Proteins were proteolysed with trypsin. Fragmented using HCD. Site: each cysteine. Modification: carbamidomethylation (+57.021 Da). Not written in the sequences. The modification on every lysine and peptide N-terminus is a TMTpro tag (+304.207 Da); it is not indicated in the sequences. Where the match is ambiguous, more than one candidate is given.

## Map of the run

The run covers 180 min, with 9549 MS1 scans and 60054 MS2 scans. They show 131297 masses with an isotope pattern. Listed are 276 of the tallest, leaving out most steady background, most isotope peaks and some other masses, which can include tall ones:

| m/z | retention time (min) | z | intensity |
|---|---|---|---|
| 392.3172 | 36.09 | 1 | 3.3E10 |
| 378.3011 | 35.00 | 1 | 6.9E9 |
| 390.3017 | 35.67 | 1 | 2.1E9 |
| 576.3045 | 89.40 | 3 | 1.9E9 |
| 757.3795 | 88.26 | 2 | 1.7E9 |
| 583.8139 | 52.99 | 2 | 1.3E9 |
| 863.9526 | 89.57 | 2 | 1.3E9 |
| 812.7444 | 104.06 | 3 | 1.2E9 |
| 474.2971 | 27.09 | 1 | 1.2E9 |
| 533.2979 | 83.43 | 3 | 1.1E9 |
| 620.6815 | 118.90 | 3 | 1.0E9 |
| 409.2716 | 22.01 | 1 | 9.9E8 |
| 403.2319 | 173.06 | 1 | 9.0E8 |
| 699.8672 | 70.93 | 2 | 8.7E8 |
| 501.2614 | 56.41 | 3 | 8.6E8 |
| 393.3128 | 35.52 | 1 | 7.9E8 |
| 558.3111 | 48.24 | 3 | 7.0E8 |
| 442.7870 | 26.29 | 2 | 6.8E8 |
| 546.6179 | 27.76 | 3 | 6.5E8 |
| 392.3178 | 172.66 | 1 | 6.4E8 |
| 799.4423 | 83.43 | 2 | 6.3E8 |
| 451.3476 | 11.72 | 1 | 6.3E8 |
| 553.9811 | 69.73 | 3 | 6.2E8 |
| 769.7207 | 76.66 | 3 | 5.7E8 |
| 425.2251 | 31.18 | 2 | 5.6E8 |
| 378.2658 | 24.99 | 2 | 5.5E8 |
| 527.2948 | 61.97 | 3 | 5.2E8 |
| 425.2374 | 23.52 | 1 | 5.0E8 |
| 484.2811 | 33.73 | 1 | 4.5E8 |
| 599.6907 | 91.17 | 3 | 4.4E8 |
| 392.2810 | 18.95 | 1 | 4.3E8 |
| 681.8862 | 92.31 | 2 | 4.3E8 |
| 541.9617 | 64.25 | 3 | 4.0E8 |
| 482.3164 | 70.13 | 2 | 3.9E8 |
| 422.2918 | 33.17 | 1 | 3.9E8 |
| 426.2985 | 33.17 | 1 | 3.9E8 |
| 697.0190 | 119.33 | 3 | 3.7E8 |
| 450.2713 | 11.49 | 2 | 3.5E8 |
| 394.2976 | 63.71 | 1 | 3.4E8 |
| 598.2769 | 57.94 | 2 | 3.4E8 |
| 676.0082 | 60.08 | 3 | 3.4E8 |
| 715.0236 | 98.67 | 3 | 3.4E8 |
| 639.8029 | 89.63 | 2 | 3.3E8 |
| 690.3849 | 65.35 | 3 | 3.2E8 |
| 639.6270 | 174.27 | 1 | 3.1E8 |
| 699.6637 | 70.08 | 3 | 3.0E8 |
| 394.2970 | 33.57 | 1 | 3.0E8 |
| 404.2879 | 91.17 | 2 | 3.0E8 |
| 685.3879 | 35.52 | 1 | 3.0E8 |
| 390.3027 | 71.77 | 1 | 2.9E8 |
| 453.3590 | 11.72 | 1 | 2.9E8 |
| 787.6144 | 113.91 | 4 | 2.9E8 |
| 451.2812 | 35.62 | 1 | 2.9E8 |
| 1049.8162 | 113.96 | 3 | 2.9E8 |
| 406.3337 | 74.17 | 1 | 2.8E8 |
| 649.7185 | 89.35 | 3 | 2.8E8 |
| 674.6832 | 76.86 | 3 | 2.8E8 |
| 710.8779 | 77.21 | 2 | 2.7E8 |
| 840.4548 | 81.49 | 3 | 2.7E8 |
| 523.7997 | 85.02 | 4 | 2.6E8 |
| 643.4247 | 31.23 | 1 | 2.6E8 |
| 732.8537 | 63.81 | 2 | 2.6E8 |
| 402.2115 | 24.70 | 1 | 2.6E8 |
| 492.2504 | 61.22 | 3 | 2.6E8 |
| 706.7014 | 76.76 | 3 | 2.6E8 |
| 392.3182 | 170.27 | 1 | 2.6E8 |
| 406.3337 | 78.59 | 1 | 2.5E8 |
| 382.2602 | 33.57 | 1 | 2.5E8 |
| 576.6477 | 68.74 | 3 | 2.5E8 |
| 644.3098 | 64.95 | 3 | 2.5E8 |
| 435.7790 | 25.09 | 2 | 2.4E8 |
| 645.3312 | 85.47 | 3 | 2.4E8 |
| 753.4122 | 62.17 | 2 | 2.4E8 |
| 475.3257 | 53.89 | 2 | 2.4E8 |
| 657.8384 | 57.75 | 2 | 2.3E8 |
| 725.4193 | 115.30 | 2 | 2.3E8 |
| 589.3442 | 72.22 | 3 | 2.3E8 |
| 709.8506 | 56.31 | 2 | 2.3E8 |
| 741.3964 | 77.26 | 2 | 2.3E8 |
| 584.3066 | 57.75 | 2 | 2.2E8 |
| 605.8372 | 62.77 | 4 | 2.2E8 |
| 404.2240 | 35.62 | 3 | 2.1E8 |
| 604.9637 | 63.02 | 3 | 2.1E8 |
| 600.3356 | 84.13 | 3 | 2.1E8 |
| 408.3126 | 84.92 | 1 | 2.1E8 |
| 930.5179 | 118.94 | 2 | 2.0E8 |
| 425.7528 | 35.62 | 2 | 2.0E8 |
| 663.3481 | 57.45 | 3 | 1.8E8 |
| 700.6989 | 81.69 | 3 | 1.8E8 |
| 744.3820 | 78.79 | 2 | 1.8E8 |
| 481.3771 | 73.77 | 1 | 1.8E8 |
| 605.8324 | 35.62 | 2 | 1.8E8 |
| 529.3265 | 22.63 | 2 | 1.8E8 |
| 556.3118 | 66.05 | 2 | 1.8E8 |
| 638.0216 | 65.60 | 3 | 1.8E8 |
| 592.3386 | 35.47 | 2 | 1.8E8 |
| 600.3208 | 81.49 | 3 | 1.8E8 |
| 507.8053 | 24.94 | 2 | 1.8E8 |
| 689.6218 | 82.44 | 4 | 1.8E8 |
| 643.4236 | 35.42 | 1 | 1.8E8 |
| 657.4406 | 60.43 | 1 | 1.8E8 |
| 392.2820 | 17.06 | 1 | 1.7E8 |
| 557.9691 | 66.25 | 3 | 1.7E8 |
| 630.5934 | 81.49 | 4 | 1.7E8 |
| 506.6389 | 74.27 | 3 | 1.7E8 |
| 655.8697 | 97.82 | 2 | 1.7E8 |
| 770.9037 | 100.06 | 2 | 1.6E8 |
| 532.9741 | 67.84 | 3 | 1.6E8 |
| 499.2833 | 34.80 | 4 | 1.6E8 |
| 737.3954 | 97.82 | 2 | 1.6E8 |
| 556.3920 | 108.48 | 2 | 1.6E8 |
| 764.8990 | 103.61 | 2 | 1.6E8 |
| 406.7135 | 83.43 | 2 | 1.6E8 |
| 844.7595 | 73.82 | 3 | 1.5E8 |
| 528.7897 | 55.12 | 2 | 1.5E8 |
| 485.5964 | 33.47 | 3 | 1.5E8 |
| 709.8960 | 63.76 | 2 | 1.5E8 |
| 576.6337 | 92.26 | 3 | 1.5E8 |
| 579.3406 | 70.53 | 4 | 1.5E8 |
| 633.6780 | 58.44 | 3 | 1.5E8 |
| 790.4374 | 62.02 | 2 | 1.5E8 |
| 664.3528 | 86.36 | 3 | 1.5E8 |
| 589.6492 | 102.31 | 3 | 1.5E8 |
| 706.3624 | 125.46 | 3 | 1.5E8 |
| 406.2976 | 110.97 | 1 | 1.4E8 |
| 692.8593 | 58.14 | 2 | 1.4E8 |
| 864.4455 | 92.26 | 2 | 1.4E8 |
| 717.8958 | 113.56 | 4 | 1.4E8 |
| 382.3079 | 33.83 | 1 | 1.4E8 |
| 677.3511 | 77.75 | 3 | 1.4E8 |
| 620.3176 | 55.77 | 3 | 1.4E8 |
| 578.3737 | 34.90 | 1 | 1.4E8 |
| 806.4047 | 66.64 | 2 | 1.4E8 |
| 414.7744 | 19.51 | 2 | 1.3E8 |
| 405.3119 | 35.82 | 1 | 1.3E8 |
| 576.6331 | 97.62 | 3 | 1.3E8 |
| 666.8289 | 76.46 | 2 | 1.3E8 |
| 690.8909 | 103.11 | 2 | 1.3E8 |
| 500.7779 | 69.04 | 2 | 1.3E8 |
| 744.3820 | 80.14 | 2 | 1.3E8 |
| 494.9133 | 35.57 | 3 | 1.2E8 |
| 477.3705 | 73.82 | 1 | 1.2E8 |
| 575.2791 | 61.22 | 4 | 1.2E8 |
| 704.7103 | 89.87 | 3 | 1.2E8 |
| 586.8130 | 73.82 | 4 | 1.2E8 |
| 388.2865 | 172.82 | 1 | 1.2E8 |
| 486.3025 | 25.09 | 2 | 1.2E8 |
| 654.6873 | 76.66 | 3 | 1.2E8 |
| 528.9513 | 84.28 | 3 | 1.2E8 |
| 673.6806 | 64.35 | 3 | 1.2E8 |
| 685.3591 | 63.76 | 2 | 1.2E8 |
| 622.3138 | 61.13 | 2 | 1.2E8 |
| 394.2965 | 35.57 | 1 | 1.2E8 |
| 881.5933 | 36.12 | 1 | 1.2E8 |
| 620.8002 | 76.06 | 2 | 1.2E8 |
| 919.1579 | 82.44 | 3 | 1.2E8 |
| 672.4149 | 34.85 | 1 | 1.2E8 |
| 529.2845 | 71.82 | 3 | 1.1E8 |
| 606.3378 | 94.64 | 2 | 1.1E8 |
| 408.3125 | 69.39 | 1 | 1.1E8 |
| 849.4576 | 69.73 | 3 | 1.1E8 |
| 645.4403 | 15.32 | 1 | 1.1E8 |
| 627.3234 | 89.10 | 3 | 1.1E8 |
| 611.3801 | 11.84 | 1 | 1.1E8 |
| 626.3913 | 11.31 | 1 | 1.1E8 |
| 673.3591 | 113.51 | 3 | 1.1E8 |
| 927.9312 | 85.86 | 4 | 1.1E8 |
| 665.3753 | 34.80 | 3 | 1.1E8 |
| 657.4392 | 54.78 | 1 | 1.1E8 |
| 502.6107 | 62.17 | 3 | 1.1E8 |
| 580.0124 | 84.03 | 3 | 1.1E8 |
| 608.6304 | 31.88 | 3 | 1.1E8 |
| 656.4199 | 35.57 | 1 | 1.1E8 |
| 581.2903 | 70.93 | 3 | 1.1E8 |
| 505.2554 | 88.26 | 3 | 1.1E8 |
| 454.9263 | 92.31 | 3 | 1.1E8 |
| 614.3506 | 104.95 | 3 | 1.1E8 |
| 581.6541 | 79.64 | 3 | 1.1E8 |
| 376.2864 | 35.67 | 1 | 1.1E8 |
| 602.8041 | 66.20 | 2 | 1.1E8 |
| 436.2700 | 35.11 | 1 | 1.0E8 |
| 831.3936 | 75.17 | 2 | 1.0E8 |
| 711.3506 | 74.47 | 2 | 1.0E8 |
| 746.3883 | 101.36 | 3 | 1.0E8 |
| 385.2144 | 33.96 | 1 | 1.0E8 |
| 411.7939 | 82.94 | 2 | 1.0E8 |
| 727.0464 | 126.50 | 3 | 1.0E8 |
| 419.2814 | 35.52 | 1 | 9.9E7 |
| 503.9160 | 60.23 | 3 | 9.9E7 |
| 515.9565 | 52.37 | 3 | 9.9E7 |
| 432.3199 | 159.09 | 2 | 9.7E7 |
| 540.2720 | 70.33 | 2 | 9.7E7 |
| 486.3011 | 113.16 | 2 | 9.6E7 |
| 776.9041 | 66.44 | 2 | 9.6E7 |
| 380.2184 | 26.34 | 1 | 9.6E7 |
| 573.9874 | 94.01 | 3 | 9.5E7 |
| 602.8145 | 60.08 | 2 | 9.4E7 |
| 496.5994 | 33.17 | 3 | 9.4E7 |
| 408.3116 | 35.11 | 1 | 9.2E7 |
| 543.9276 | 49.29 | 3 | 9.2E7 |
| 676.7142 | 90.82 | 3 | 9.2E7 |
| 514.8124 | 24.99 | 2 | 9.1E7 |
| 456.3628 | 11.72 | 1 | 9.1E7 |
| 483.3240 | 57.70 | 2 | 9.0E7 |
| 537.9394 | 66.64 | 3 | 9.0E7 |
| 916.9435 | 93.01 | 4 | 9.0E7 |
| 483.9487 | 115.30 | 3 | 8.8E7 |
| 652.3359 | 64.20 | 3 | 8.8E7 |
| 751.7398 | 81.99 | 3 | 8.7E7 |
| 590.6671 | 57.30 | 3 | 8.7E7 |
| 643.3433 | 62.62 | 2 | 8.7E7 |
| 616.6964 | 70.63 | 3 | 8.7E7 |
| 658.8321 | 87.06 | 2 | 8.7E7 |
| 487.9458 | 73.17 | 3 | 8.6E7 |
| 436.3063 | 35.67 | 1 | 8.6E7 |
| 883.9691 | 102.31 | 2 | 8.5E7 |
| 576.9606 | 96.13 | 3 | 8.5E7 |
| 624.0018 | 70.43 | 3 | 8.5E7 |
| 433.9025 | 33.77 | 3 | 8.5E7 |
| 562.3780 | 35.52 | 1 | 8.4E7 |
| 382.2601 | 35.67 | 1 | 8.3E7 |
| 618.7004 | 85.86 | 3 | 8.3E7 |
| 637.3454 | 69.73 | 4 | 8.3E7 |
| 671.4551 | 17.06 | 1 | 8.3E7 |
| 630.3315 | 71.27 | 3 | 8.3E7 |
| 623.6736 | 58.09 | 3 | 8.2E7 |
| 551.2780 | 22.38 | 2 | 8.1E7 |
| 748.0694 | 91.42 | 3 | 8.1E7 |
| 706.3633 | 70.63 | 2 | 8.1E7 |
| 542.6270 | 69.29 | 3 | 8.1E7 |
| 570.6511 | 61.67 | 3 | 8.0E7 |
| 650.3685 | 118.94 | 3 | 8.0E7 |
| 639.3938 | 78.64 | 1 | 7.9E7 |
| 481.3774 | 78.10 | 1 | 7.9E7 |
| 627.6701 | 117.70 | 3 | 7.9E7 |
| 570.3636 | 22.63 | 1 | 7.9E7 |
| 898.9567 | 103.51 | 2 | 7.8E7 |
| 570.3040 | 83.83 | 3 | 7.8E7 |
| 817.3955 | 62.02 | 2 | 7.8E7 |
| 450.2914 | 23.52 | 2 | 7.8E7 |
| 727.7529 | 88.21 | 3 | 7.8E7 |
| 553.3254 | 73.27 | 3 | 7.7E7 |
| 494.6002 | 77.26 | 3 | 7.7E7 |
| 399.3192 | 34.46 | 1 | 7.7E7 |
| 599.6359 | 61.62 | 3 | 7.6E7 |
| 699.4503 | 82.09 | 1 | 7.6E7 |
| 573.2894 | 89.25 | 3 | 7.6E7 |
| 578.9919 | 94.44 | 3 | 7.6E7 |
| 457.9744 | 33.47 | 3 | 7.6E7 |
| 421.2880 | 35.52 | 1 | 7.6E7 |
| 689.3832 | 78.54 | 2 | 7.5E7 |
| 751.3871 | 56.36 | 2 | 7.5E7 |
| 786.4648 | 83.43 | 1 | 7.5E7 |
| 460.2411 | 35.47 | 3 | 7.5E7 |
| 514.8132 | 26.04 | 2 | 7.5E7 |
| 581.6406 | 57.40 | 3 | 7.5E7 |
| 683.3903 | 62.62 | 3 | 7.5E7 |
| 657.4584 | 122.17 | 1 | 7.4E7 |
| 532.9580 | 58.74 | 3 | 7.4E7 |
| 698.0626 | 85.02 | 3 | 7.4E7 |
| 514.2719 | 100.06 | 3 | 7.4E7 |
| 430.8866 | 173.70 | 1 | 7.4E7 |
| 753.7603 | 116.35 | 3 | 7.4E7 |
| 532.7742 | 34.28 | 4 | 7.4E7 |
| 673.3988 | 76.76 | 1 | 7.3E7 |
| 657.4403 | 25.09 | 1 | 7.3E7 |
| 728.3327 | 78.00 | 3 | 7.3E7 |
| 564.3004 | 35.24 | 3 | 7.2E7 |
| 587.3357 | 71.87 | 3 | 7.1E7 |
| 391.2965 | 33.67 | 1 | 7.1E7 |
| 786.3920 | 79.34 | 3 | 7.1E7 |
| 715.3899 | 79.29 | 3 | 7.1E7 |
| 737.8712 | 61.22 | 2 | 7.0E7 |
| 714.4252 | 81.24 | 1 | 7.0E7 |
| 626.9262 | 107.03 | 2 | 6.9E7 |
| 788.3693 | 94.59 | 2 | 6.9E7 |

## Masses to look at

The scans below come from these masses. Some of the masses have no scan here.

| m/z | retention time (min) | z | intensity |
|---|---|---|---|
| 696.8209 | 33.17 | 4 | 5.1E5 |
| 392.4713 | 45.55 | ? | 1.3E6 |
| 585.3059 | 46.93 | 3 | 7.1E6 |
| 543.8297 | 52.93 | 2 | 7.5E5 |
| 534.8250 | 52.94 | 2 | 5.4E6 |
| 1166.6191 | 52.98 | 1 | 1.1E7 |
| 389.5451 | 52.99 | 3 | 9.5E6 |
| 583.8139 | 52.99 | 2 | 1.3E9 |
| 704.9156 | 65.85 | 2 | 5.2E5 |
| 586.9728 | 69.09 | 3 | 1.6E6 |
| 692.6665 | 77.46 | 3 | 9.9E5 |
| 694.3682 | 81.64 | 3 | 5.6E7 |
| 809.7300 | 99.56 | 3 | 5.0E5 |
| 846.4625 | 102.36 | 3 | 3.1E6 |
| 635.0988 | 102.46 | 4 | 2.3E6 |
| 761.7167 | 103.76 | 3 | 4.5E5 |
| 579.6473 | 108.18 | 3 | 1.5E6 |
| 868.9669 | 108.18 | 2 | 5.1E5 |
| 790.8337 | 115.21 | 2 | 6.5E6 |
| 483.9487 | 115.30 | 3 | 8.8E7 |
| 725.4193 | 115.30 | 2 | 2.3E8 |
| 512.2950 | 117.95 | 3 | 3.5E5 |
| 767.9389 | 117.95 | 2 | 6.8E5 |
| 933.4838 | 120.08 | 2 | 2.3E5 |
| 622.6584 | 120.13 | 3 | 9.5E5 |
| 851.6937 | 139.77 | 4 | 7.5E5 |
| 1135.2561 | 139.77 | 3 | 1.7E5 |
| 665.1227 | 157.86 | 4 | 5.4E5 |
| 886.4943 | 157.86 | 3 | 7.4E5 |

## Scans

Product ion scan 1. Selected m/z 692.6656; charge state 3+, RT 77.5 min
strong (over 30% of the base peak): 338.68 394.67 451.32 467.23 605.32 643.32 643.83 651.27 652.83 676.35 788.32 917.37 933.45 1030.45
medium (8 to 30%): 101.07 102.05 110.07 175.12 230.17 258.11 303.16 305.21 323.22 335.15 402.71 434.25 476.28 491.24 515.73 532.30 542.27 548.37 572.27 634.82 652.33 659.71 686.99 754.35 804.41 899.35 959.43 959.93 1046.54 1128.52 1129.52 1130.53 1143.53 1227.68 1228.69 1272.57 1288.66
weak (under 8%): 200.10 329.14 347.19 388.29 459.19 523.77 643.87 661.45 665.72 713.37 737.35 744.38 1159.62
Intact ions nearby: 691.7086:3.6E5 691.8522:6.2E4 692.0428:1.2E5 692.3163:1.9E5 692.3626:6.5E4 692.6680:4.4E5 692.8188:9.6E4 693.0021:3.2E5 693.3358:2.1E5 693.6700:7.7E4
Candidate peptides:
#1 GGGEAQELLEHCGVCR	99%
Assigned peaks: 101.07 = imm(Q), 102.05 = imm(E), 110.07 = imm(H), 175.12 = y1, 200.10 = int AQ, 258.11 = int QE, 305.21 = tag ion, 329.14 = int EAQ, 335.15 = y2, 394.67 = y6²⁺, 459.19 = y7²⁺, 476.28 = b3, 491.24 = y4, 515.73 = y8²⁺, 572.27 = y9²⁺, 605.32 = b4, 651.27 = y5, 676.35 = b5, 686.99 = prec-NH3³⁺, 713.37 = b11²⁺, 788.32 = y6, 804.41 = b6, 899.35 = y7-H2O, 917.37 = y7, 933.45 = b7, 1030.45 = y8, 1046.54 = b8, 1143.53 = y9, 1159.62 = b9, 1272.57 = y10, 1288.66 = b10

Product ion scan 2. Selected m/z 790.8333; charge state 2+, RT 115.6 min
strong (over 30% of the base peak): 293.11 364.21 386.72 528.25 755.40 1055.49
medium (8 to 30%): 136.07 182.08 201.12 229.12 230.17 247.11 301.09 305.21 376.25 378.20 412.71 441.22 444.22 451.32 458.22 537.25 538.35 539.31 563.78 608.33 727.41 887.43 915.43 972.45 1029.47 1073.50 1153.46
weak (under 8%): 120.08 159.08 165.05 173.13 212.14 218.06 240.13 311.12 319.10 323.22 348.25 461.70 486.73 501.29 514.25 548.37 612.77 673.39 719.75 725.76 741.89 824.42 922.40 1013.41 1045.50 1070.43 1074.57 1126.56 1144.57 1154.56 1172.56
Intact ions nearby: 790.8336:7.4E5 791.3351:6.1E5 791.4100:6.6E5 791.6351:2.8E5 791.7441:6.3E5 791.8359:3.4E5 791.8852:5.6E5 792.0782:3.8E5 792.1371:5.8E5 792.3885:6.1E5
Candidate peptides:
#1 AYS[Phospho]FCGTVEY	99%
Assigned peaks: 120.08 = imm(F), 136.07 = imm(Y), 182.08 = y1, 293.11 = y2-H2O, 301.09 = int CGT-H2O, 305.21 = tag ion, 311.12 = y2, 319.10 = int CGT, 348.25 = a1, 376.25 = b1, 539.31 = b2, 608.33 = b3-H3PO4, 755.40 = b4-H3PO4, 915.43 = b5-H3PO4, 972.45 = b6-H3PO4, 1013.41 = b5, 1070.43 = b6, 1073.50 = b7-H3PO4, 1153.46 = b7-H2O, 1172.56 = b8-H3PO4

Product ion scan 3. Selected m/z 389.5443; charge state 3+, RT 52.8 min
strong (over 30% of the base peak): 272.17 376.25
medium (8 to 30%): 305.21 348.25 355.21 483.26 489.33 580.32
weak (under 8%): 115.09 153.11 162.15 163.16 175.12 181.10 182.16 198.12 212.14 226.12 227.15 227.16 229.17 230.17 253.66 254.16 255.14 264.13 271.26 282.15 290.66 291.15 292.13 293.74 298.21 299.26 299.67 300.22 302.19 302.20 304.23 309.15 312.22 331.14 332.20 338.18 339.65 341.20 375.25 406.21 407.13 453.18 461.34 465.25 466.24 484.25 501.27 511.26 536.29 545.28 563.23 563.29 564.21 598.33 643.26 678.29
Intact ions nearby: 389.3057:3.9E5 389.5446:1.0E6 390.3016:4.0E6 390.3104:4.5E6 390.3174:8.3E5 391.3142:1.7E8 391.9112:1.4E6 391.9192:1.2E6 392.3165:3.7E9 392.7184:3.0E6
Candidate peptides:
#1 ALPQT[Phospho]PR	99%
Assigned peaks: 175.12 = y1, 198.12 = int PQ-CO, 226.12 = int PQ, 254.16 = y2-H2O, 255.14 = y2-NH3, 272.17 = y2, 290.66 = y5-H3PO4²⁺, 305.21 = tag ion, 331.14 = y5-NH3²⁺, 339.65 = y5²⁺, 348.25 = a1, 355.21 = y3-H3PO4, 376.25 = b1, 407.13 = int PQT[Phospho], 453.18 = y3, 461.34 = a2, 483.26 = y4-H3PO4, 489.33 = b2, 563.23 = y4-H2O, 564.21 = y4-NH3, 580.32 = y5-H3PO4, 678.29 = y5

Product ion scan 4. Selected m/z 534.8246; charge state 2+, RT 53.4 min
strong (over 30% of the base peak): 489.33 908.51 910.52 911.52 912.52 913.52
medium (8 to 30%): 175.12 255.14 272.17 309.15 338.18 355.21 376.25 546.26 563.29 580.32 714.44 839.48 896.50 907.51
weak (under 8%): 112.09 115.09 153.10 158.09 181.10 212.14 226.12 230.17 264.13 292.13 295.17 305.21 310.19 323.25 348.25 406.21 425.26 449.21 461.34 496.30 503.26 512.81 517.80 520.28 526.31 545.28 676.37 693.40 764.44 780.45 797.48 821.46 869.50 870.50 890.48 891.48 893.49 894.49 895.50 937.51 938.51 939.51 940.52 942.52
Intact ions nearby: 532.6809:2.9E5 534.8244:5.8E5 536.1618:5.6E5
Compared with scan 3, this peptide measures about 97.98 Da lighter. The peaks in common include that scan's b1, b2, y1 and y2. Shifted by that mass: scan 3's y3 to 355.21, y5 to 580.32.
Candidate peptides:
#1 ALPQT[Dehydrated]PR	90%
Assigned peaks: 112.09 = imm(R-NH3), 158.09 = y1-NH3, 175.12 = y1, 255.14 = y2-NH3, 272.17 = y2, 305.21 = tag ion, 309.15 = int PQT[Dehydrated], 338.18 = y3-NH3, 348.25 = a1, 355.21 = y3, 376.25 = b1, 406.21 = int PQT[Dehydrated]P, 461.34 = a2, 489.33 = b2, 526.31 = prec-NH3²⁺, 563.29 = y5-NH3, 580.32 = y5, 676.37 = y6-NH3, 693.40 = y6, 714.44 = b4, 780.45 = b5-NH3, 797.48 = b5

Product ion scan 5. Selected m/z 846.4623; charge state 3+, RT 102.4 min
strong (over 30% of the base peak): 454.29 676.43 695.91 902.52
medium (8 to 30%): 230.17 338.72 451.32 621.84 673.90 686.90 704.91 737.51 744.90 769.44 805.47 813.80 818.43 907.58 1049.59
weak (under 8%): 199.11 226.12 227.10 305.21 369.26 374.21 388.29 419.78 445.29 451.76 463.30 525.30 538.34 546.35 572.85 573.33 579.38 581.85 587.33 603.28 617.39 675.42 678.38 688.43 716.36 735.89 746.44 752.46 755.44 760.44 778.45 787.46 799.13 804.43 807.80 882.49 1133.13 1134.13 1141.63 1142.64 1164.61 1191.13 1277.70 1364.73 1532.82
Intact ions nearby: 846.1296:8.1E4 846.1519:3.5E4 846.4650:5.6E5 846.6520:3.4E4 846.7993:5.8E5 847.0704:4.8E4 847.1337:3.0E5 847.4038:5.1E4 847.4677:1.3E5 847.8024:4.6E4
Candidate peptides:
#1 KTS[Phospho]PASLDFPEPQK	99%
Assigned peaks: 199.11 = int PE-CO, 226.12 = int PQ, 227.10 = int PE, 305.21 = tag ion, 338.72 = y3²⁺, 369.26 = b1²⁺, 419.78 = b2²⁺, 451.32 = y1, 451.76 = y5²⁺, 454.29 = b3-H3PO4²⁺, 525.30 = y6²⁺, 538.34 = b5-H3PO4²⁺, 579.38 = y2, 581.85 = b6-H3PO4²⁺, 587.33 = b5²⁺, 621.84 = b6-H2O²⁺, 676.43 = y3, 678.38 = b7-H2O²⁺, 695.91 = b8-H3PO4²⁺, 735.89 = b8-H2O²⁺, 737.51 = b1, 744.90 = b8²⁺, 769.44 = b9-H3PO4²⁺, 787.46 = y4-H2O, 805.47 = y4, 813.80 = prec-H3PO4³⁺, 818.43 = b9²⁺, 882.49 = b11-H3PO4²⁺, 902.52 = y5, 907.58 = b3-H3PO4, 1049.59 = y6, 1164.61 = y7, 1277.70 = y8, 1364.73 = y9, 1532.82 = y11

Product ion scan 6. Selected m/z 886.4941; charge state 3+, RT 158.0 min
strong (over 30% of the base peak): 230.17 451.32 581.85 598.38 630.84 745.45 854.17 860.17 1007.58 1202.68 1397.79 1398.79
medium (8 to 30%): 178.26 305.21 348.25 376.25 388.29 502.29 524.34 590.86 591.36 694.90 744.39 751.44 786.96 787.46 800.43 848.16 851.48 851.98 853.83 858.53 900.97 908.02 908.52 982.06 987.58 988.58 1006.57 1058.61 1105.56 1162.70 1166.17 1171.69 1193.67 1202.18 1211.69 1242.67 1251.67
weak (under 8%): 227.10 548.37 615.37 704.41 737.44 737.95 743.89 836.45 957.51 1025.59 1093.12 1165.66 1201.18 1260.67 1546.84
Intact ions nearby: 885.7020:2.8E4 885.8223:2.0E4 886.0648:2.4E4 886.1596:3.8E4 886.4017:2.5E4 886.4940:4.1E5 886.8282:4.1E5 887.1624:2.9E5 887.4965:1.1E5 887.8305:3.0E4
Candidate peptides:
#1 AGS[Phospho]LKDPEIAELFFK	98%
Assigned peaks: 227.10 = int PE, 305.21 = tag ion, 348.25 = a1, 376.25 = b1, 451.32 = y1, 502.29 = b3-H3PO4, 524.34 = b5-H3PO4²⁺, 581.85 = b6-H3PO4²⁺, 598.38 = y2, 615.37 = b4-H3PO4, 630.84 = b6²⁺, 694.90 = b8-H3PO4²⁺, 743.89 = b8²⁺, 744.39 = b8²⁺+i, 745.45 = y3, 751.44 = b9-H3PO4²⁺, 786.96 = b10-H3PO4²⁺, 787.46 = b10-H3PO4²⁺+i, 800.43 = b9²⁺, 851.48 = b11-H3PO4²⁺, 851.98 = b11-H3PO4²⁺+i, 853.83 = prec-H3PO4³⁺, 858.53 = y4, 908.02 = b12-H3PO4²⁺, 908.52 = b12-H3PO4²⁺+i, 987.58 = y5, 988.58 = y5+i, 1058.61 = y6, 1162.70 = b6-H3PO4, 1171.69 = y7, 1242.67 = b6-H2O, 1260.67 = b6, 1397.79 = y9, 1398.79 = y9+i

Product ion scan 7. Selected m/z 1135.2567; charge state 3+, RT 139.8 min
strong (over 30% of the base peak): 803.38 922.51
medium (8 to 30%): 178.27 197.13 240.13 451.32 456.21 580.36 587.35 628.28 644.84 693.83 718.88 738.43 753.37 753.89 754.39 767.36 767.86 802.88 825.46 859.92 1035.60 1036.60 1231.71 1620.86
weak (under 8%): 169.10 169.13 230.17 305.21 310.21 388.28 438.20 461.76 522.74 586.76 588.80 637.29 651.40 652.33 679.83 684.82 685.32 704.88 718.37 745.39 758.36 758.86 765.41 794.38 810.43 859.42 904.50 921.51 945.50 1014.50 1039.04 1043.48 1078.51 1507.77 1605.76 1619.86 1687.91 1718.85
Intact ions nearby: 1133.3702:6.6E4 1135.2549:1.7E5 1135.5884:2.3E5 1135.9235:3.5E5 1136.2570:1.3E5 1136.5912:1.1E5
Candidate peptides:
#1 RGS[Phospho]GSVDETLFALPAASEPVIPSSAEK	65%
#2 RGSGS[Phospho]VDETLFALPAASEPVIPSSAEK	30%
The peaks do not settle the modification site.
Assigned peaks (best match): 169.10 = int PA, 169.13 = int PV-CO, 197.13 = int PV, 240.13 = int PAA, 305.21 = tag ion, 310.21 = int PVI, 451.32 = y1, 456.21 = int PAASE, 461.76 = y6²⁺, 580.36 = y2, 586.76 = b8²⁺, 587.35 = b3-H3PO4, 628.28 = b9-H2O²⁺, 637.29 = b9²⁺, 644.84 = b10-H3PO4²⁺, 651.40 = y3, 684.82 = b10-H2O²⁺, 685.32 = b10-H2O²⁺+i, 693.83 = b10²⁺, 718.37 = b11-H3PO4²⁺, 738.43 = y4, 753.89 = b12-H3PO4²⁺, 754.39 = b12-H3PO4²⁺+i, 758.36 = b11-H2O²⁺, 758.86 = b11-H2O²⁺+i, 767.36 = b11²⁺, 767.86 = b11²⁺+i, 802.88 = b12²⁺, 810.43 = b13-H3PO4²⁺, 825.46 = y5, 859.42 = b13²⁺, 904.50 = y6-H2O, 922.51 = y6, 945.50 = b7-H3PO4, 1035.60 = y7, 1043.48 = b7, 1078.51 = b18-NH3²⁺, 1231.71 = y9, 1619.86 = b13-H3PO4, 1620.86 = b13-H3PO4+i

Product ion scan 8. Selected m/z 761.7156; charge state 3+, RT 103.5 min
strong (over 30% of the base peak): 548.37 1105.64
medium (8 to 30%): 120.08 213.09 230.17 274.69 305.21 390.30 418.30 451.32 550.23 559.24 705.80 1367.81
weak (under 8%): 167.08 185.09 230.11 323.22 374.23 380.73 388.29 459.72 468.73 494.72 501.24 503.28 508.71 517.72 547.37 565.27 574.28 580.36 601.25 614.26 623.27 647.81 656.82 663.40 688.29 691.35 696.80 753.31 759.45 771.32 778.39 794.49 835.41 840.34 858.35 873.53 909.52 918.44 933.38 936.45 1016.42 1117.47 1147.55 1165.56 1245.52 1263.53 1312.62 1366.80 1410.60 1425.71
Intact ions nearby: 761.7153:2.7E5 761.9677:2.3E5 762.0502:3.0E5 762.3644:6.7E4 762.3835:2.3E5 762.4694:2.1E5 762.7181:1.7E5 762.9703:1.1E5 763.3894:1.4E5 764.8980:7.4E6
Candidate peptides:
#1 S[Phospho]ESTSGTTQFIPDPK	95%
Assigned peaks: 120.08 = imm(F), 185.09 = int PD-CO, 213.09 = int PD, 230.11 = int TQ, 274.69 = y2²⁺, 305.21 = tag ion, 380.73 = y4²⁺, 451.32 = y1, 503.28 = b2-H3PO4, 548.37 = y2, 601.25 = b2, 663.40 = y3, 688.29 = b3, 691.35 = b4-H3PO4, 771.32 = b4-H2O, 778.39 = b5-H3PO4, 835.41 = b6-H3PO4, 858.35 = b5-H2O, 873.53 = y5, 933.38 = b6, 936.45 = b7-H3PO4, 1016.42 = b7-H2O, 1117.47 = b8-H2O, 1165.56 = b9-H3PO4, 1245.52 = b9-H2O, 1263.53 = b9, 1312.62 = b10-H3PO4, 1410.60 = b10, 1425.71 = b11-H3PO4

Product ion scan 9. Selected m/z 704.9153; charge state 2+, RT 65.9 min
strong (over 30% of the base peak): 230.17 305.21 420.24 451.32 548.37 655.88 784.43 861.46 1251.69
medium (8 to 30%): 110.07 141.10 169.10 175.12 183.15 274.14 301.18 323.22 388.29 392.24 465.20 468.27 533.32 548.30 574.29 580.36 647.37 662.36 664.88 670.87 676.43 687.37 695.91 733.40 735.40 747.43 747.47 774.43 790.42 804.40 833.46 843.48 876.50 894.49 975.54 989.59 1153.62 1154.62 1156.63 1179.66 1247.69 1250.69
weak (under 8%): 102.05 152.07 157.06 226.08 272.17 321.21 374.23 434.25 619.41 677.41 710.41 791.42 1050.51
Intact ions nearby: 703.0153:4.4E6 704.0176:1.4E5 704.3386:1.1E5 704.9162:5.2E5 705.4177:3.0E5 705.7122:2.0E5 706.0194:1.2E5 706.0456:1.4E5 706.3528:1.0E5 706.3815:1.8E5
Candidate peptides:
#1 DLEAGAPK	99%
Assigned peaks: 102.05 = imm(E), 305.21 = tag ion, 374.23 = y5²⁺, 392.24 = a1, 420.24 = b1, 451.32 = y1, 533.32 = b2, 548.37 = y2, 619.41 = y3, 662.36 = b3, 676.43 = y4, 695.91 = prec-H2O²⁺, 733.40 = b4, 747.47 = y5, 790.42 = b5, 833.46 = a6, 861.46 = b6, 876.50 = y6, 989.59 = y7

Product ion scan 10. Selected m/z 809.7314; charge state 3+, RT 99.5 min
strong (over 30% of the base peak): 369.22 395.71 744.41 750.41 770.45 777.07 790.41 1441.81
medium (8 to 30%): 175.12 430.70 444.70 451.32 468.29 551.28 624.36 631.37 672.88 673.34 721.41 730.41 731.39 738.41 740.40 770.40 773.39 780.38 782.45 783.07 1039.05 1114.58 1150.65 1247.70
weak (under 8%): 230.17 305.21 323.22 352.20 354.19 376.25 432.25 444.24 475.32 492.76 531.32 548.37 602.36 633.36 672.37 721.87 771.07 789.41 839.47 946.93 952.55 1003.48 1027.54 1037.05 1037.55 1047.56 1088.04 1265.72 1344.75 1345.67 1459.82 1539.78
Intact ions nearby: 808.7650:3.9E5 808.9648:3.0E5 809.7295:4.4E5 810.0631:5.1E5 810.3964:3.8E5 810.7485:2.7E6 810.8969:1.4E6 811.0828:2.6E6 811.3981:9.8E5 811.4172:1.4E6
Candidate peptides:
#1 MDRT[Phospho]PPPPTLS[Phospho]PAAVTVGR	98%
Assigned peaks: 175.12 = y1, 305.21 = tag ion, 354.19 = b3²⁺, 395.71 = b4-H3PO4²⁺, 432.25 = y4, 444.24 = b5-H3PO4²⁺, 444.70 = b4²⁺, 492.76 = b6-H3PO4²⁺, 531.32 = y5, 551.28 = b2, 602.36 = y6, 624.36 = y13-H3PO4²⁺, 672.88 = y14-H3PO4²⁺, 673.34 = y13²⁺, 721.41 = y15-H3PO4²⁺, 721.87 = y14²⁺, 770.40 = y15²⁺, 770.45 = y8, 777.07 = prec-H3PO4³⁺, 780.38 = b11-H3PO4²⁺, 790.41 = b4-H3PO4, 839.47 = y9-H3PO4, 952.55 = y10-H3PO4, 1150.65 = y12-H3PO4, 1247.70 = y13-H3PO4, 1344.75 = y14-H3PO4, 1345.67 = y13, 1441.81 = y15-H3PO4, 1539.78 = y15

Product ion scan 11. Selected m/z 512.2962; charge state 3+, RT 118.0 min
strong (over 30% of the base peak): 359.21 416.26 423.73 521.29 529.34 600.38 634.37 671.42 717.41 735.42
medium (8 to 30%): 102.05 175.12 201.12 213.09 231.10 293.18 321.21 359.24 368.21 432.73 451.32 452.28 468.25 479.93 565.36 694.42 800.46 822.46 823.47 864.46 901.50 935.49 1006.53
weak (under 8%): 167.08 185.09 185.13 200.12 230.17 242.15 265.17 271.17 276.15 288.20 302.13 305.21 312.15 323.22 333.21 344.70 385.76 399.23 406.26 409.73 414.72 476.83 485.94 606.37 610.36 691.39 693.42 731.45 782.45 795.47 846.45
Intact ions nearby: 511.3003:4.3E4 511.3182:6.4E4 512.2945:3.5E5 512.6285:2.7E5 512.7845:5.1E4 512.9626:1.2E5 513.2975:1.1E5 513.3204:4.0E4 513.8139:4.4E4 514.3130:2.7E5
Candidate peptides:
#1 TDITEAALGALR	99%
Assigned peaks: 102.05 = imm(E), 175.12 = y1, 185.13 = int AL, 200.12 = y4-NH3²⁺, 213.09 = int TE-H2O, 231.10 = int TE, 242.15 = int ALG, 265.17 = y5²⁺, 271.17 = y2-NH3, 288.20 = y2, 302.13 = int TEA, 305.21 = tag ion, 359.24 = y3, 399.23 = y4-NH3, 406.26 = b1, 416.26 = y4, 521.29 = b2, 529.34 = y5, 600.38 = y6, 606.37 = a3, 634.37 = b3, 671.42 = y7, 717.41 = b4-H2O, 735.42 = b4, 782.45 = y8-H2O, 800.46 = y8, 846.45 = b5-H2O, 864.46 = b5, 901.50 = y9, 935.49 = b6, 1006.53 = b7

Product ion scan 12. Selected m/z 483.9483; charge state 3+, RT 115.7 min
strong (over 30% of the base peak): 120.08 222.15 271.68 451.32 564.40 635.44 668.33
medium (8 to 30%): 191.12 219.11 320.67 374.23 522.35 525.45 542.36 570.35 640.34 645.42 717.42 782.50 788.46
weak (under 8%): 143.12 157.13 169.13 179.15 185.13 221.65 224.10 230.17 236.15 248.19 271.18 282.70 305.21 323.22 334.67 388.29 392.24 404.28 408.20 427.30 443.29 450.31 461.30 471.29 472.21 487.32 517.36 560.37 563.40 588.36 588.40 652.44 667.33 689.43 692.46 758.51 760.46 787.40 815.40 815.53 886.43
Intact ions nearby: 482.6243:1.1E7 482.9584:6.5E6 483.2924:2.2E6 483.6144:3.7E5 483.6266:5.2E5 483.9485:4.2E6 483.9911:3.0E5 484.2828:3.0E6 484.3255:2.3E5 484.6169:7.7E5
Candidate peptides:
#1 S[Phospho]PVFALK	99%
Assigned peaks: 120.08 = imm(F), 157.13 = int AL-CO, 185.13 = int AL, 191.12 = int FA-CO, 219.11 = int FA, 282.70 = y2²⁺, 305.21 = tag ion, 451.32 = y1, 471.29 = b2-H3PO4, 472.21 = b1, 564.40 = y2, 570.35 = b3-H3PO4, 635.44 = y3, 640.34 = a3, 668.33 = b3, 717.42 = b4-H3PO4, 782.50 = y4, 787.40 = a4, 788.46 = b5-H3PO4, 815.40 = b4, 886.43 = b5

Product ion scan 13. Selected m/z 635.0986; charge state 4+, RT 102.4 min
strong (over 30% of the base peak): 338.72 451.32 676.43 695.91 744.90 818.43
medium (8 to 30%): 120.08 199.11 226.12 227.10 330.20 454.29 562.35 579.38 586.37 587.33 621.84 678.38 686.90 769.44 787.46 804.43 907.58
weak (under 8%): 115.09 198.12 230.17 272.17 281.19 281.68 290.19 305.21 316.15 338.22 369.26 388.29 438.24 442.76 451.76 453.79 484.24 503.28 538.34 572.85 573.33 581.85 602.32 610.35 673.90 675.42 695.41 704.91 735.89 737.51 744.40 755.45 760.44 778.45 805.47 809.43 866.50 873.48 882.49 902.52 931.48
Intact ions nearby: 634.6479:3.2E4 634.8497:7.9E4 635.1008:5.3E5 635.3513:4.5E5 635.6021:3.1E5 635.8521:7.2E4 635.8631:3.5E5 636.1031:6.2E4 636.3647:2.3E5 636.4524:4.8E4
The same neutral mass as scan 5, at another charge and at about the same time. The peaks in common include that scan's b9²⁺, y1, y2, y3, y3²⁺, y4, y5 and y5²⁺.
Candidate peptides:
#1 KTS[Phospho]PASLDFPEPQK	90%
#2 KT[Phospho]SPASLDFPEPQK	10%
The peaks do not settle the modification site.
Assigned peaks (best match): 120.08 = imm(F), 198.12 = int PQ-CO, 199.11 = int PE-CO, 226.12 = int PQ, 227.10 = int PE, 281.68 = y2-NH3²⁺, 290.19 = y2²⁺, 305.21 = tag ion, 316.15 = int SLD, 330.20 = y3-NH3²⁺, 338.72 = y3²⁺, 369.26 = b1²⁺, 442.76 = y5-H2O²⁺, 451.32 = y1, 451.76 = y5²⁺, 454.29 = b3-H3PO4²⁺, 484.24 = int PASLD, 503.28 = b3²⁺, 538.34 = b5-H3PO4²⁺, 562.35 = y2-NH3, 579.38 = y2, 581.85 = b6-H3PO4²⁺, 587.33 = b5²⁺, 621.84 = b6-H2O²⁺, 676.43 = y3, 678.38 = b7-H2O²⁺, 695.91 = b8-H3PO4²⁺, 735.89 = b8-H2O²⁺, 737.51 = b1, 744.90 = b8²⁺, 769.44 = b9-H3PO4²⁺, 787.46 = y4-H2O, 805.47 = y4, 809.43 = b9-H2O²⁺, 818.43 = b9²⁺, 882.49 = b11-H3PO4²⁺, 902.52 = y5, 907.58 = b3-H3PO4, 931.48 = b11²⁺

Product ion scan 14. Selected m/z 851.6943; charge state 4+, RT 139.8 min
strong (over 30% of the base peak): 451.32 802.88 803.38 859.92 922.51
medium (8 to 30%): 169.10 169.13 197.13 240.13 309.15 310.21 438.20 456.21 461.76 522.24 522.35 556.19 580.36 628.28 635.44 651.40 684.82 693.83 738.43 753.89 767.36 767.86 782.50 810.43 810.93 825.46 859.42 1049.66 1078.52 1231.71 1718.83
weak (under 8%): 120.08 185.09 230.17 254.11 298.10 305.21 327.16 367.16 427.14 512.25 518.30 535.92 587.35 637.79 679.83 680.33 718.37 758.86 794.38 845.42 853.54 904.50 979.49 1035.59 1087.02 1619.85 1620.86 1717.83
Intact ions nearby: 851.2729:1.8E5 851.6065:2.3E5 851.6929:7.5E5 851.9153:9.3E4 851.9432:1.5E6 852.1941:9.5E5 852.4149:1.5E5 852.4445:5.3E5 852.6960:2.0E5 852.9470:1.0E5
Candidate peptides:
#1 RGSGS[Phospho]VDETLFALPAASEPVIPSSAEK	50%
#2 RGS[Phospho]GSVDETLFALPAASEPVIPSSAEK	30%
#3 RGSGSVDET[Phospho]LFALPAASEPVIPSSAEK	10%
The peaks do not settle the modification site.
Assigned peaks (best match): 120.08 = imm(F), 169.10 = int PA, 169.13 = int PV-CO, 185.09 = int PS, 197.13 = int PV, 240.13 = int PAA, 305.21 = tag ion, 310.21 = int PVI, 327.16 = int PAAS, 451.32 = y1, 456.21 = int PAASE, 461.76 = y6²⁺, 518.30 = y7²⁺, 522.24 = b7²⁺, 580.36 = y2, 587.35 = b3-H2O, 628.28 = b9-H2O²⁺, 651.40 = y3, 684.82 = b10-H2O²⁺, 693.83 = b10²⁺, 718.37 = b11-H3PO4²⁺, 738.43 = y4, 753.89 = b12-H3PO4²⁺, 767.36 = b11²⁺, 767.86 = b11²⁺+i, 802.88 = b12²⁺, 803.38 = b12²⁺+i, 810.43 = b13-H3PO4²⁺, 810.93 = b13-H3PO4²⁺+i, 825.46 = y5, 859.42 = b13²⁺, 859.92 = b13²⁺+i, 904.50 = y6-H2O, 922.51 = y6, 1035.59 = y7, 1078.52 = b18-NH3²⁺, 1087.02 = b18²⁺, 1231.71 = y9, 1619.85 = b13-H3PO4, 1620.86 = b13-H3PO4+i, 1717.83 = b13, 1718.83 = b13+i

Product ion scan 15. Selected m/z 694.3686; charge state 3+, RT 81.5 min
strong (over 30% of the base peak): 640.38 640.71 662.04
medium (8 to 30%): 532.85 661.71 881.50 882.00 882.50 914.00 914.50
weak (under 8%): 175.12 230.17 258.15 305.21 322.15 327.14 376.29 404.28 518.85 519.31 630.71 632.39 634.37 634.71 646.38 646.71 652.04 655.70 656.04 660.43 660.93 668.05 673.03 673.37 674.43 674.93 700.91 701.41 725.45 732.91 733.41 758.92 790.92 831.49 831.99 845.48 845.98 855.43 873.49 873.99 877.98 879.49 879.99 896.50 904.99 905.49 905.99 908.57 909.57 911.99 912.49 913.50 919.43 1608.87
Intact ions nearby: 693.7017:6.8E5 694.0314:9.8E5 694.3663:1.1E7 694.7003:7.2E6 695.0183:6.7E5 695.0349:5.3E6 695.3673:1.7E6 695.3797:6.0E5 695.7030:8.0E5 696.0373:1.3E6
Candidate peptides:
#1 VDLKPSVTS[Phospho]GSM[Oxidation]R	30%
#2 VDLKPSVTSGS[Phospho]M[Oxidation]R	25%
#3 VDLKPSVT[Phospho]SGSM[Oxidation]R	15%
The peaks do not settle the modification site.
Assigned peaks (best match): 175.12 = y1, 258.15 = y2-CH4SO, 305.21 = tag ion, 322.15 = y2, 376.29 = a1, 404.28 = b1, 519.31 = b2, 532.85 = b4²⁺, 632.39 = b3, 661.71 = prec-H3PO4³⁺, 673.03 = prec-CH4SO³⁺, 674.43 = b7²⁺, 674.93 = b7²⁺+i, 732.91 = y11-H3PO4²⁺, 733.41 = y11-H3PO4²⁺+i, 831.49 = b11-H3PO4²⁺, 919.43 = y9-H3PO4

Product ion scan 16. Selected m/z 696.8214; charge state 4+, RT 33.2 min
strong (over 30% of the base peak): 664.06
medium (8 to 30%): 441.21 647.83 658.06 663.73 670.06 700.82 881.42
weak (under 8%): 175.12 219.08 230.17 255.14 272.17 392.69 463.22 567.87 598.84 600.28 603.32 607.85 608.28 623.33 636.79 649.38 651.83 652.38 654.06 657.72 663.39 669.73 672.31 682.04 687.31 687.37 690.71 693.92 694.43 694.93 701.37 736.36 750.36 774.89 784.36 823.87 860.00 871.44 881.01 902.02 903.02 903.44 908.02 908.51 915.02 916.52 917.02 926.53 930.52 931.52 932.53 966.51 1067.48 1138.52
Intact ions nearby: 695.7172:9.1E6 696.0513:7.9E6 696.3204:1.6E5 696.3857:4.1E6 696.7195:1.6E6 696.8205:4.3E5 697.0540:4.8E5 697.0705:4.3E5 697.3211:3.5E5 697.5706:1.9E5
Candidate peptides:
#1 SRGSQS[Phospho]VEGAGVM[Oxidation]AGEPPSHSSGGR	45%
#2 SRGS[Phospho]QSVEGAGVM[Oxidation]AGEPPSHSSGGR	30%
#3 S[Phospho]RGSQSVEGAGVM[Oxidation]AGEPPSHSSGGR	25%
The peaks do not settle the modification site.
Assigned peaks (best match): 175.12 = y1, 392.69 = y8²⁺, 441.21 = y9²⁺, 463.22 = y5, 600.28 = y6, 608.28 = b8²⁺, 623.33 = b10-H3PO4²⁺, 636.79 = b9²⁺, 651.83 = b11-H3PO4²⁺, 672.31 = b10²⁺, 687.31 = y7, 700.82 = b11²⁺, 701.37 = b12-H3PO4²⁺, 750.36 = b12²⁺, 774.89 = b13-H3PO4²⁺, 784.36 = y8, 823.87 = b13²⁺, 881.42 = y9, 903.44 = b16-H3PO4²⁺, 1067.48 = y11, 1138.52 = y12

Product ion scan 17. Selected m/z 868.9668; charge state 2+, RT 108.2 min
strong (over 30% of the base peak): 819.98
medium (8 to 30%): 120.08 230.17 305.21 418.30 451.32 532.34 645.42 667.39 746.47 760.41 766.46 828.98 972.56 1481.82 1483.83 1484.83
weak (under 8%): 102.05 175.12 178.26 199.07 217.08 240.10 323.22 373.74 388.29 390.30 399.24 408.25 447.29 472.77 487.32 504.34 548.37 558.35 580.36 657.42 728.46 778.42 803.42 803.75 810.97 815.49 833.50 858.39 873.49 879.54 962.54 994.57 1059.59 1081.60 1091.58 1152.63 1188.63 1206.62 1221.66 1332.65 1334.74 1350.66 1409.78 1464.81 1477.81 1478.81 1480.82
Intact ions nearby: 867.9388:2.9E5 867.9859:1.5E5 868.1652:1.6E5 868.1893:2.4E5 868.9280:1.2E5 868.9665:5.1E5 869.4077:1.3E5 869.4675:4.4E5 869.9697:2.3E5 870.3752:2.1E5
Candidate peptides:
#1 LS[Phospho]ASDIVSEK	99%
Assigned peaks: 102.05 = imm(E), 199.07 = int SE-H2O, 217.08 = int SE, 305.21 = tag ion, 390.30 = a1, 418.30 = b1, 451.32 = y1, 487.32 = b2-H3PO4, 558.35 = b3-H3PO4, 580.36 = y2, 667.39 = y3, 760.41 = b5-H3PO4, 766.46 = y4, 819.98 = prec-H3PO4²⁺, 858.39 = b5, 873.49 = b6-H3PO4, 879.54 = y5, 972.56 = b7-H3PO4, 994.57 = y6, 1059.59 = b8-H3PO4, 1081.60 = y7, 1152.63 = y8, 1188.63 = b9-H3PO4, 1221.66 = y9-H3PO4

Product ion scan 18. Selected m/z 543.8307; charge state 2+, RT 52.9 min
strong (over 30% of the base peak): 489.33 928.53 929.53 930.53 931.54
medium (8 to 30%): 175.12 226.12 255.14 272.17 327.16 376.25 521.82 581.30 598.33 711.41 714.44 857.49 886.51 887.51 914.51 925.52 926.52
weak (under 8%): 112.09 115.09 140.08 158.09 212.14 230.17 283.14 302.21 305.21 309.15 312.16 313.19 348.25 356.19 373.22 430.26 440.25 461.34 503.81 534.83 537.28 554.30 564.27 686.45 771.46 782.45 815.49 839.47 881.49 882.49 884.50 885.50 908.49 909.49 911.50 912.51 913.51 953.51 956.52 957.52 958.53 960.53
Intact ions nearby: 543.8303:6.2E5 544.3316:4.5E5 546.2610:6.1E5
Against scan 4, the neutral mass is about 18.01 Da heavier. Shared peaks include scan 4's b1, b2, b4, y1 and y2. Moved by the same mass: that scan's b5 to 815.49, y3 to 373.22, y5 to 598.33, y6 to 711.41.
Candidate peptides:
#1 ALPQTPR	95%
Assigned peaks: 112.09 = imm(R-NH3), 158.09 = y1-NH3, 175.12 = y1, 255.14 = y2-NH3, 272.17 = y2, 305.21 = tag ion, 309.15 = int PQT-H2O, 327.16 = int PQT, 348.25 = a1, 356.19 = y3-NH3, 373.22 = y3, 376.25 = b1, 440.25 = int LPQT, 461.34 = a2, 489.33 = b2, 534.83 = prec-H2O²⁺, 581.30 = y5-NH3, 598.33 = y5, 686.45 = a4, 711.41 = y6, 714.44 = b4, 815.49 = b5

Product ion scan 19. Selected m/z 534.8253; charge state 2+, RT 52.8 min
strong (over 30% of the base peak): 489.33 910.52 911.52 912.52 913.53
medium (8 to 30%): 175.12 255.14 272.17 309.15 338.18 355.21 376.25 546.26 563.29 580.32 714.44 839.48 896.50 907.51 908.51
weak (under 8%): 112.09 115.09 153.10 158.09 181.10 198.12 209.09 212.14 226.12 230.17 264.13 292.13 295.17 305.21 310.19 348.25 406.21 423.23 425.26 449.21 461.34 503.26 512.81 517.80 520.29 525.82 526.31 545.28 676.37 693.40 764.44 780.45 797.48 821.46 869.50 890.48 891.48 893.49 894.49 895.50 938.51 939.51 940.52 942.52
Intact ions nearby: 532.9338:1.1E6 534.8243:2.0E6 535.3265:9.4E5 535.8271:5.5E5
Same precursor as scan 4. Recurring here: scan 4's b2, b4, b5, y1, y2, y3, y5 and y6.
Candidate peptides:
#1 ALPQT[Dehydrated]PR	90%
Assigned peaks: 112.09 = imm(R-NH3), 158.09 = y1-NH3, 175.12 = y1, 255.14 = y2-NH3, 272.17 = y2, 305.21 = tag ion, 309.15 = int PQT[Dehydrated], 338.18 = y3-NH3, 348.25 = a1, 355.21 = y3, 376.25 = b1, 406.21 = int PQT[Dehydrated]P, 461.34 = a2, 489.33 = b2, 525.82 = prec-H2O²⁺, 526.31 = prec-NH3²⁺, 563.29 = y5-NH3, 580.32 = y5, 676.37 = y6-NH3, 693.40 = y6, 714.44 = b4, 780.45 = b5-NH3, 797.48 = b5

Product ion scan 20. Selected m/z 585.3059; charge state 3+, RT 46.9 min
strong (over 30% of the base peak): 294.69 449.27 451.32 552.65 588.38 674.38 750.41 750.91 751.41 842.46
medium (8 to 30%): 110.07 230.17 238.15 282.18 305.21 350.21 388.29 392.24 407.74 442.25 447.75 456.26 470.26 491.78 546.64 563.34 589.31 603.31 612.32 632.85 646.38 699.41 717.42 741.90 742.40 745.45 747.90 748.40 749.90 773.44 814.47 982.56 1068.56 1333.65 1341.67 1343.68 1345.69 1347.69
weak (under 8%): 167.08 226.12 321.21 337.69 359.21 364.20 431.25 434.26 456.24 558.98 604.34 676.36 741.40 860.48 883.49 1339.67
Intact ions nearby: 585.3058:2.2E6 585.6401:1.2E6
Candidate peptides:
#1 SGPQVS[Phospho]PEHK	99%
Assigned peaks: 110.07 = imm(H), 226.12 = int PQ, 294.69 = y2²⁺, 305.21 = tag ion, 350.21 = y3-H2O²⁺, 359.21 = y3²⁺, 392.24 = b1, 407.74 = y4²⁺, 431.25 = b2-H2O, 442.25 = y5-H3PO4²⁺, 449.27 = b2, 451.32 = y1, 491.78 = y6-H3PO4²⁺, 552.65 = prec-H3PO4³⁺, 588.38 = y2, 603.31 = b9-H3PO4²⁺, 604.34 = y8-H3PO4²⁺, 632.85 = y9-H3PO4²⁺, 646.38 = a4, 674.38 = b4, 699.41 = y3-H2O, 717.42 = y3, 745.45 = a5, 773.44 = b5, 814.47 = y4, 842.46 = b6-H3PO4, 883.49 = y5-H3PO4, 982.56 = y6-H3PO4, 1068.56 = b8-H3PO4

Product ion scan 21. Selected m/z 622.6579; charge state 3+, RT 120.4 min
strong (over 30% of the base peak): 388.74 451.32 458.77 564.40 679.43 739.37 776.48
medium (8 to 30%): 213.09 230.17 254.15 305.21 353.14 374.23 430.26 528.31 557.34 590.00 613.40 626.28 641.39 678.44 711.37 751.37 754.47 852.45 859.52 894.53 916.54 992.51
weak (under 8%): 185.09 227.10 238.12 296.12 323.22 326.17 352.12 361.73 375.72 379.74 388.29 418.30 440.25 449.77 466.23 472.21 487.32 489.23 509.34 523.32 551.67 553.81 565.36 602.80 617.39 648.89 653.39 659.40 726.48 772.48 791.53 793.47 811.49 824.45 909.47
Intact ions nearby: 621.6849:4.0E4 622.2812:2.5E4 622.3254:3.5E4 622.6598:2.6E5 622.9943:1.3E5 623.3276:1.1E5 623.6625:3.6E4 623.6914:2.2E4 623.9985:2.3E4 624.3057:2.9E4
Candidate peptides:
#1 S[Phospho]PGLLGT[Phospho]PDLK	99%
Assigned peaks: 185.09 = int PD-CO, 213.09 = int PD, 305.21 = tag ion, 326.17 = int PDL, 352.12 = int LGT[Phospho], 379.74 = y4-H2O²⁺, 388.74 = y4²⁺, 430.26 = y5-H3PO4²⁺, 451.32 = y1, 458.77 = y6-H3PO4²⁺, 472.21 = b1, 528.31 = b3-H3PO4, 564.40 = y2, 590.00 = prec-H3PO4³⁺, 626.28 = b3, 641.39 = b4-H3PO4, 648.89 = y10-H3PO4²⁺, 679.43 = y3, 711.37 = a4, 739.37 = b4, 754.47 = b5-H3PO4, 776.48 = y4, 811.49 = b6-H3PO4, 824.45 = a5, 852.45 = b5, 859.52 = y5-H3PO4, 909.47 = b6, 916.54 = y6-H3PO4, 992.51 = b7-H3PO4

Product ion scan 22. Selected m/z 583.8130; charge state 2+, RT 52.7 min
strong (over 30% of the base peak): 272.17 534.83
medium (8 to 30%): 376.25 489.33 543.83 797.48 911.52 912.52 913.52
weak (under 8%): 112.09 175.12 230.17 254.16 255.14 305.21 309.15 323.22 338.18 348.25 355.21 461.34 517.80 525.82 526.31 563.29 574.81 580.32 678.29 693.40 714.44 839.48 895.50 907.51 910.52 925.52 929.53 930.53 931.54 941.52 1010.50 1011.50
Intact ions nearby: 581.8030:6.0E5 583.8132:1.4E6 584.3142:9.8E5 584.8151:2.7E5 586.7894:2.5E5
The same neutral mass as scan 3, in a different charge state and at about the same time. The peaks in common include that scan's b1, b2, y1, y2 and y5.
Candidate peptides:
#1 ALPQT[Phospho]PR	99%
Assigned peaks: 112.09 = imm(R-NH3), 175.12 = y1, 254.16 = y2-H2O, 255.14 = y2-NH3, 272.17 = y2, 305.21 = tag ion, 348.25 = a1, 355.21 = y3-H3PO4, 376.25 = b1, 461.34 = a2, 489.33 = b2, 534.83 = prec-H3PO4²⁺, 574.81 = prec-H2O²⁺, 580.32 = y5-H3PO4, 678.29 = y5, 693.40 = y6-H3PO4, 714.44 = b4, 797.48 = b5-H3PO4

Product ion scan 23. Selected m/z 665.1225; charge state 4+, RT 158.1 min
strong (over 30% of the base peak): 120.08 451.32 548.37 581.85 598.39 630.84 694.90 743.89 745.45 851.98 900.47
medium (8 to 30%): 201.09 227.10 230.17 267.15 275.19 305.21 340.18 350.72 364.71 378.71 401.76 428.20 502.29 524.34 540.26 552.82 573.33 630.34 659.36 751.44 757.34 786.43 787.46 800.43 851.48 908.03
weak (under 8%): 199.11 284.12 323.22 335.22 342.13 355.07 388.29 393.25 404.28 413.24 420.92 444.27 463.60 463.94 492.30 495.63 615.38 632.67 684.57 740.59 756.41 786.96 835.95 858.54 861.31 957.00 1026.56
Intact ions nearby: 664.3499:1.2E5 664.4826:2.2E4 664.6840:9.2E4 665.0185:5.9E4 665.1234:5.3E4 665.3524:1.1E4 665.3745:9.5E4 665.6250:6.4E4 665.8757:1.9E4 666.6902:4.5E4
Same neutral mass as scan 6, at another charge and at about the same time. Shared peaks include scan 6's b6²⁺, b8²⁺, b9²⁺, y1, y2, y3 and y4.
Candidate peptides:
#1 AGS[Phospho]LKDPEIAELFFK	80%
Assigned peaks: 120.08 = imm(F), 199.11 = int PE-CO, 201.09 = int AE, 227.10 = int PE, 305.21 = tag ion, 340.18 = int PEI, 342.13 = int DPE, 364.71 = y3-NH3²⁺, 451.32 = y1, 502.29 = b3-H3PO4, 524.34 = b5-H3PO4²⁺, 540.26 = int PEIAE, 573.33 = b5²⁺, 581.85 = b6-H3PO4²⁺, 598.39 = y2, 615.38 = b4-H3PO4, 630.84 = b6²⁺, 694.90 = b8-H3PO4²⁺, 743.89 = b8²⁺, 745.45 = y3, 751.44 = b9-H3PO4²⁺, 786.96 = b10-H3PO4²⁺, 787.46 = b10-H3PO4²⁺+i, 800.43 = b9²⁺, 835.95 = b10²⁺, 851.48 = b11-H3PO4²⁺, 851.98 = b11-H3PO4²⁺+i, 858.54 = y4, 900.47 = b11²⁺, 908.03 = b12-H3PO4²⁺

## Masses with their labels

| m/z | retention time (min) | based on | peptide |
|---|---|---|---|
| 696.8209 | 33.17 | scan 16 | SRGSQS[Phospho]VEGAGVM[Oxidation]AGEPPSHSSGGR (site uncertain) |
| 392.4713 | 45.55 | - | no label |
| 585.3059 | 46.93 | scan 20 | SGPQVS[Phospho]PEHK |
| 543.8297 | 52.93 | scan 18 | ALPQTPR |
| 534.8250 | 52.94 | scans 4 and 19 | ALPQT[Dehydrated]PR |
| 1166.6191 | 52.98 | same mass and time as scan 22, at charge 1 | ALPQT[Phospho]PR |
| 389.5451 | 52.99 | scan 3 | ALPQT[Phospho]PR |
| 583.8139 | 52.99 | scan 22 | ALPQT[Phospho]PR |
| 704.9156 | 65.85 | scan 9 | DLEAGAPK |
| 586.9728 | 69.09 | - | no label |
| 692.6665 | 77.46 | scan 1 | GGGEAQELLEHCGVCR |
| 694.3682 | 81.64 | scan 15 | VDLKPSVTS[Phospho]GSM[Oxidation]R (only a guess) |
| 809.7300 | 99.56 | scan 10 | MDRT[Phospho]PPPPTLS[Phospho]PAAVTVGR |
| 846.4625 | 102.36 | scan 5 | KTS[Phospho]PASLDFPEPQK |
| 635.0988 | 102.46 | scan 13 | KTS[Phospho]PASLDFPEPQK (site uncertain) |
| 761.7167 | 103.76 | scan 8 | S[Phospho]ESTSGTTQFIPDPK |
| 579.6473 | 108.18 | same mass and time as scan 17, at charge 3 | LS[Phospho]ASDIVSEK |
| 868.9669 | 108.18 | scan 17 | LS[Phospho]ASDIVSEK |
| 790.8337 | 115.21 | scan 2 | AYS[Phospho]FCGTVEY |
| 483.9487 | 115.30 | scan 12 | S[Phospho]PVFALK |
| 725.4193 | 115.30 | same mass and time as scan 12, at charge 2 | S[Phospho]PVFALK |
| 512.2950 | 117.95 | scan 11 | TDITEAALGALR |
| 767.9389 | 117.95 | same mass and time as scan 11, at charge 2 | TDITEAALGALR |
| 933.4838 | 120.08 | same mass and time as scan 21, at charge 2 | S[Phospho]PGLLGT[Phospho]PDLK |
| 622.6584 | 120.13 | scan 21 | S[Phospho]PGLLGT[Phospho]PDLK |
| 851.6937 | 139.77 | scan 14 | RGSGS[Phospho]VDETLFALPAASEPVIPSSAEK (site uncertain) |
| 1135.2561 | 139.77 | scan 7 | RGS[Phospho]GSVDETLFALPAASEPVIPSSAEK (site uncertain) |
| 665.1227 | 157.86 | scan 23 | AGS[Phospho]LKDPEIAELFFK (uncertain) |
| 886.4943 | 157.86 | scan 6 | AGS[Phospho]LKDPEIAELFFK |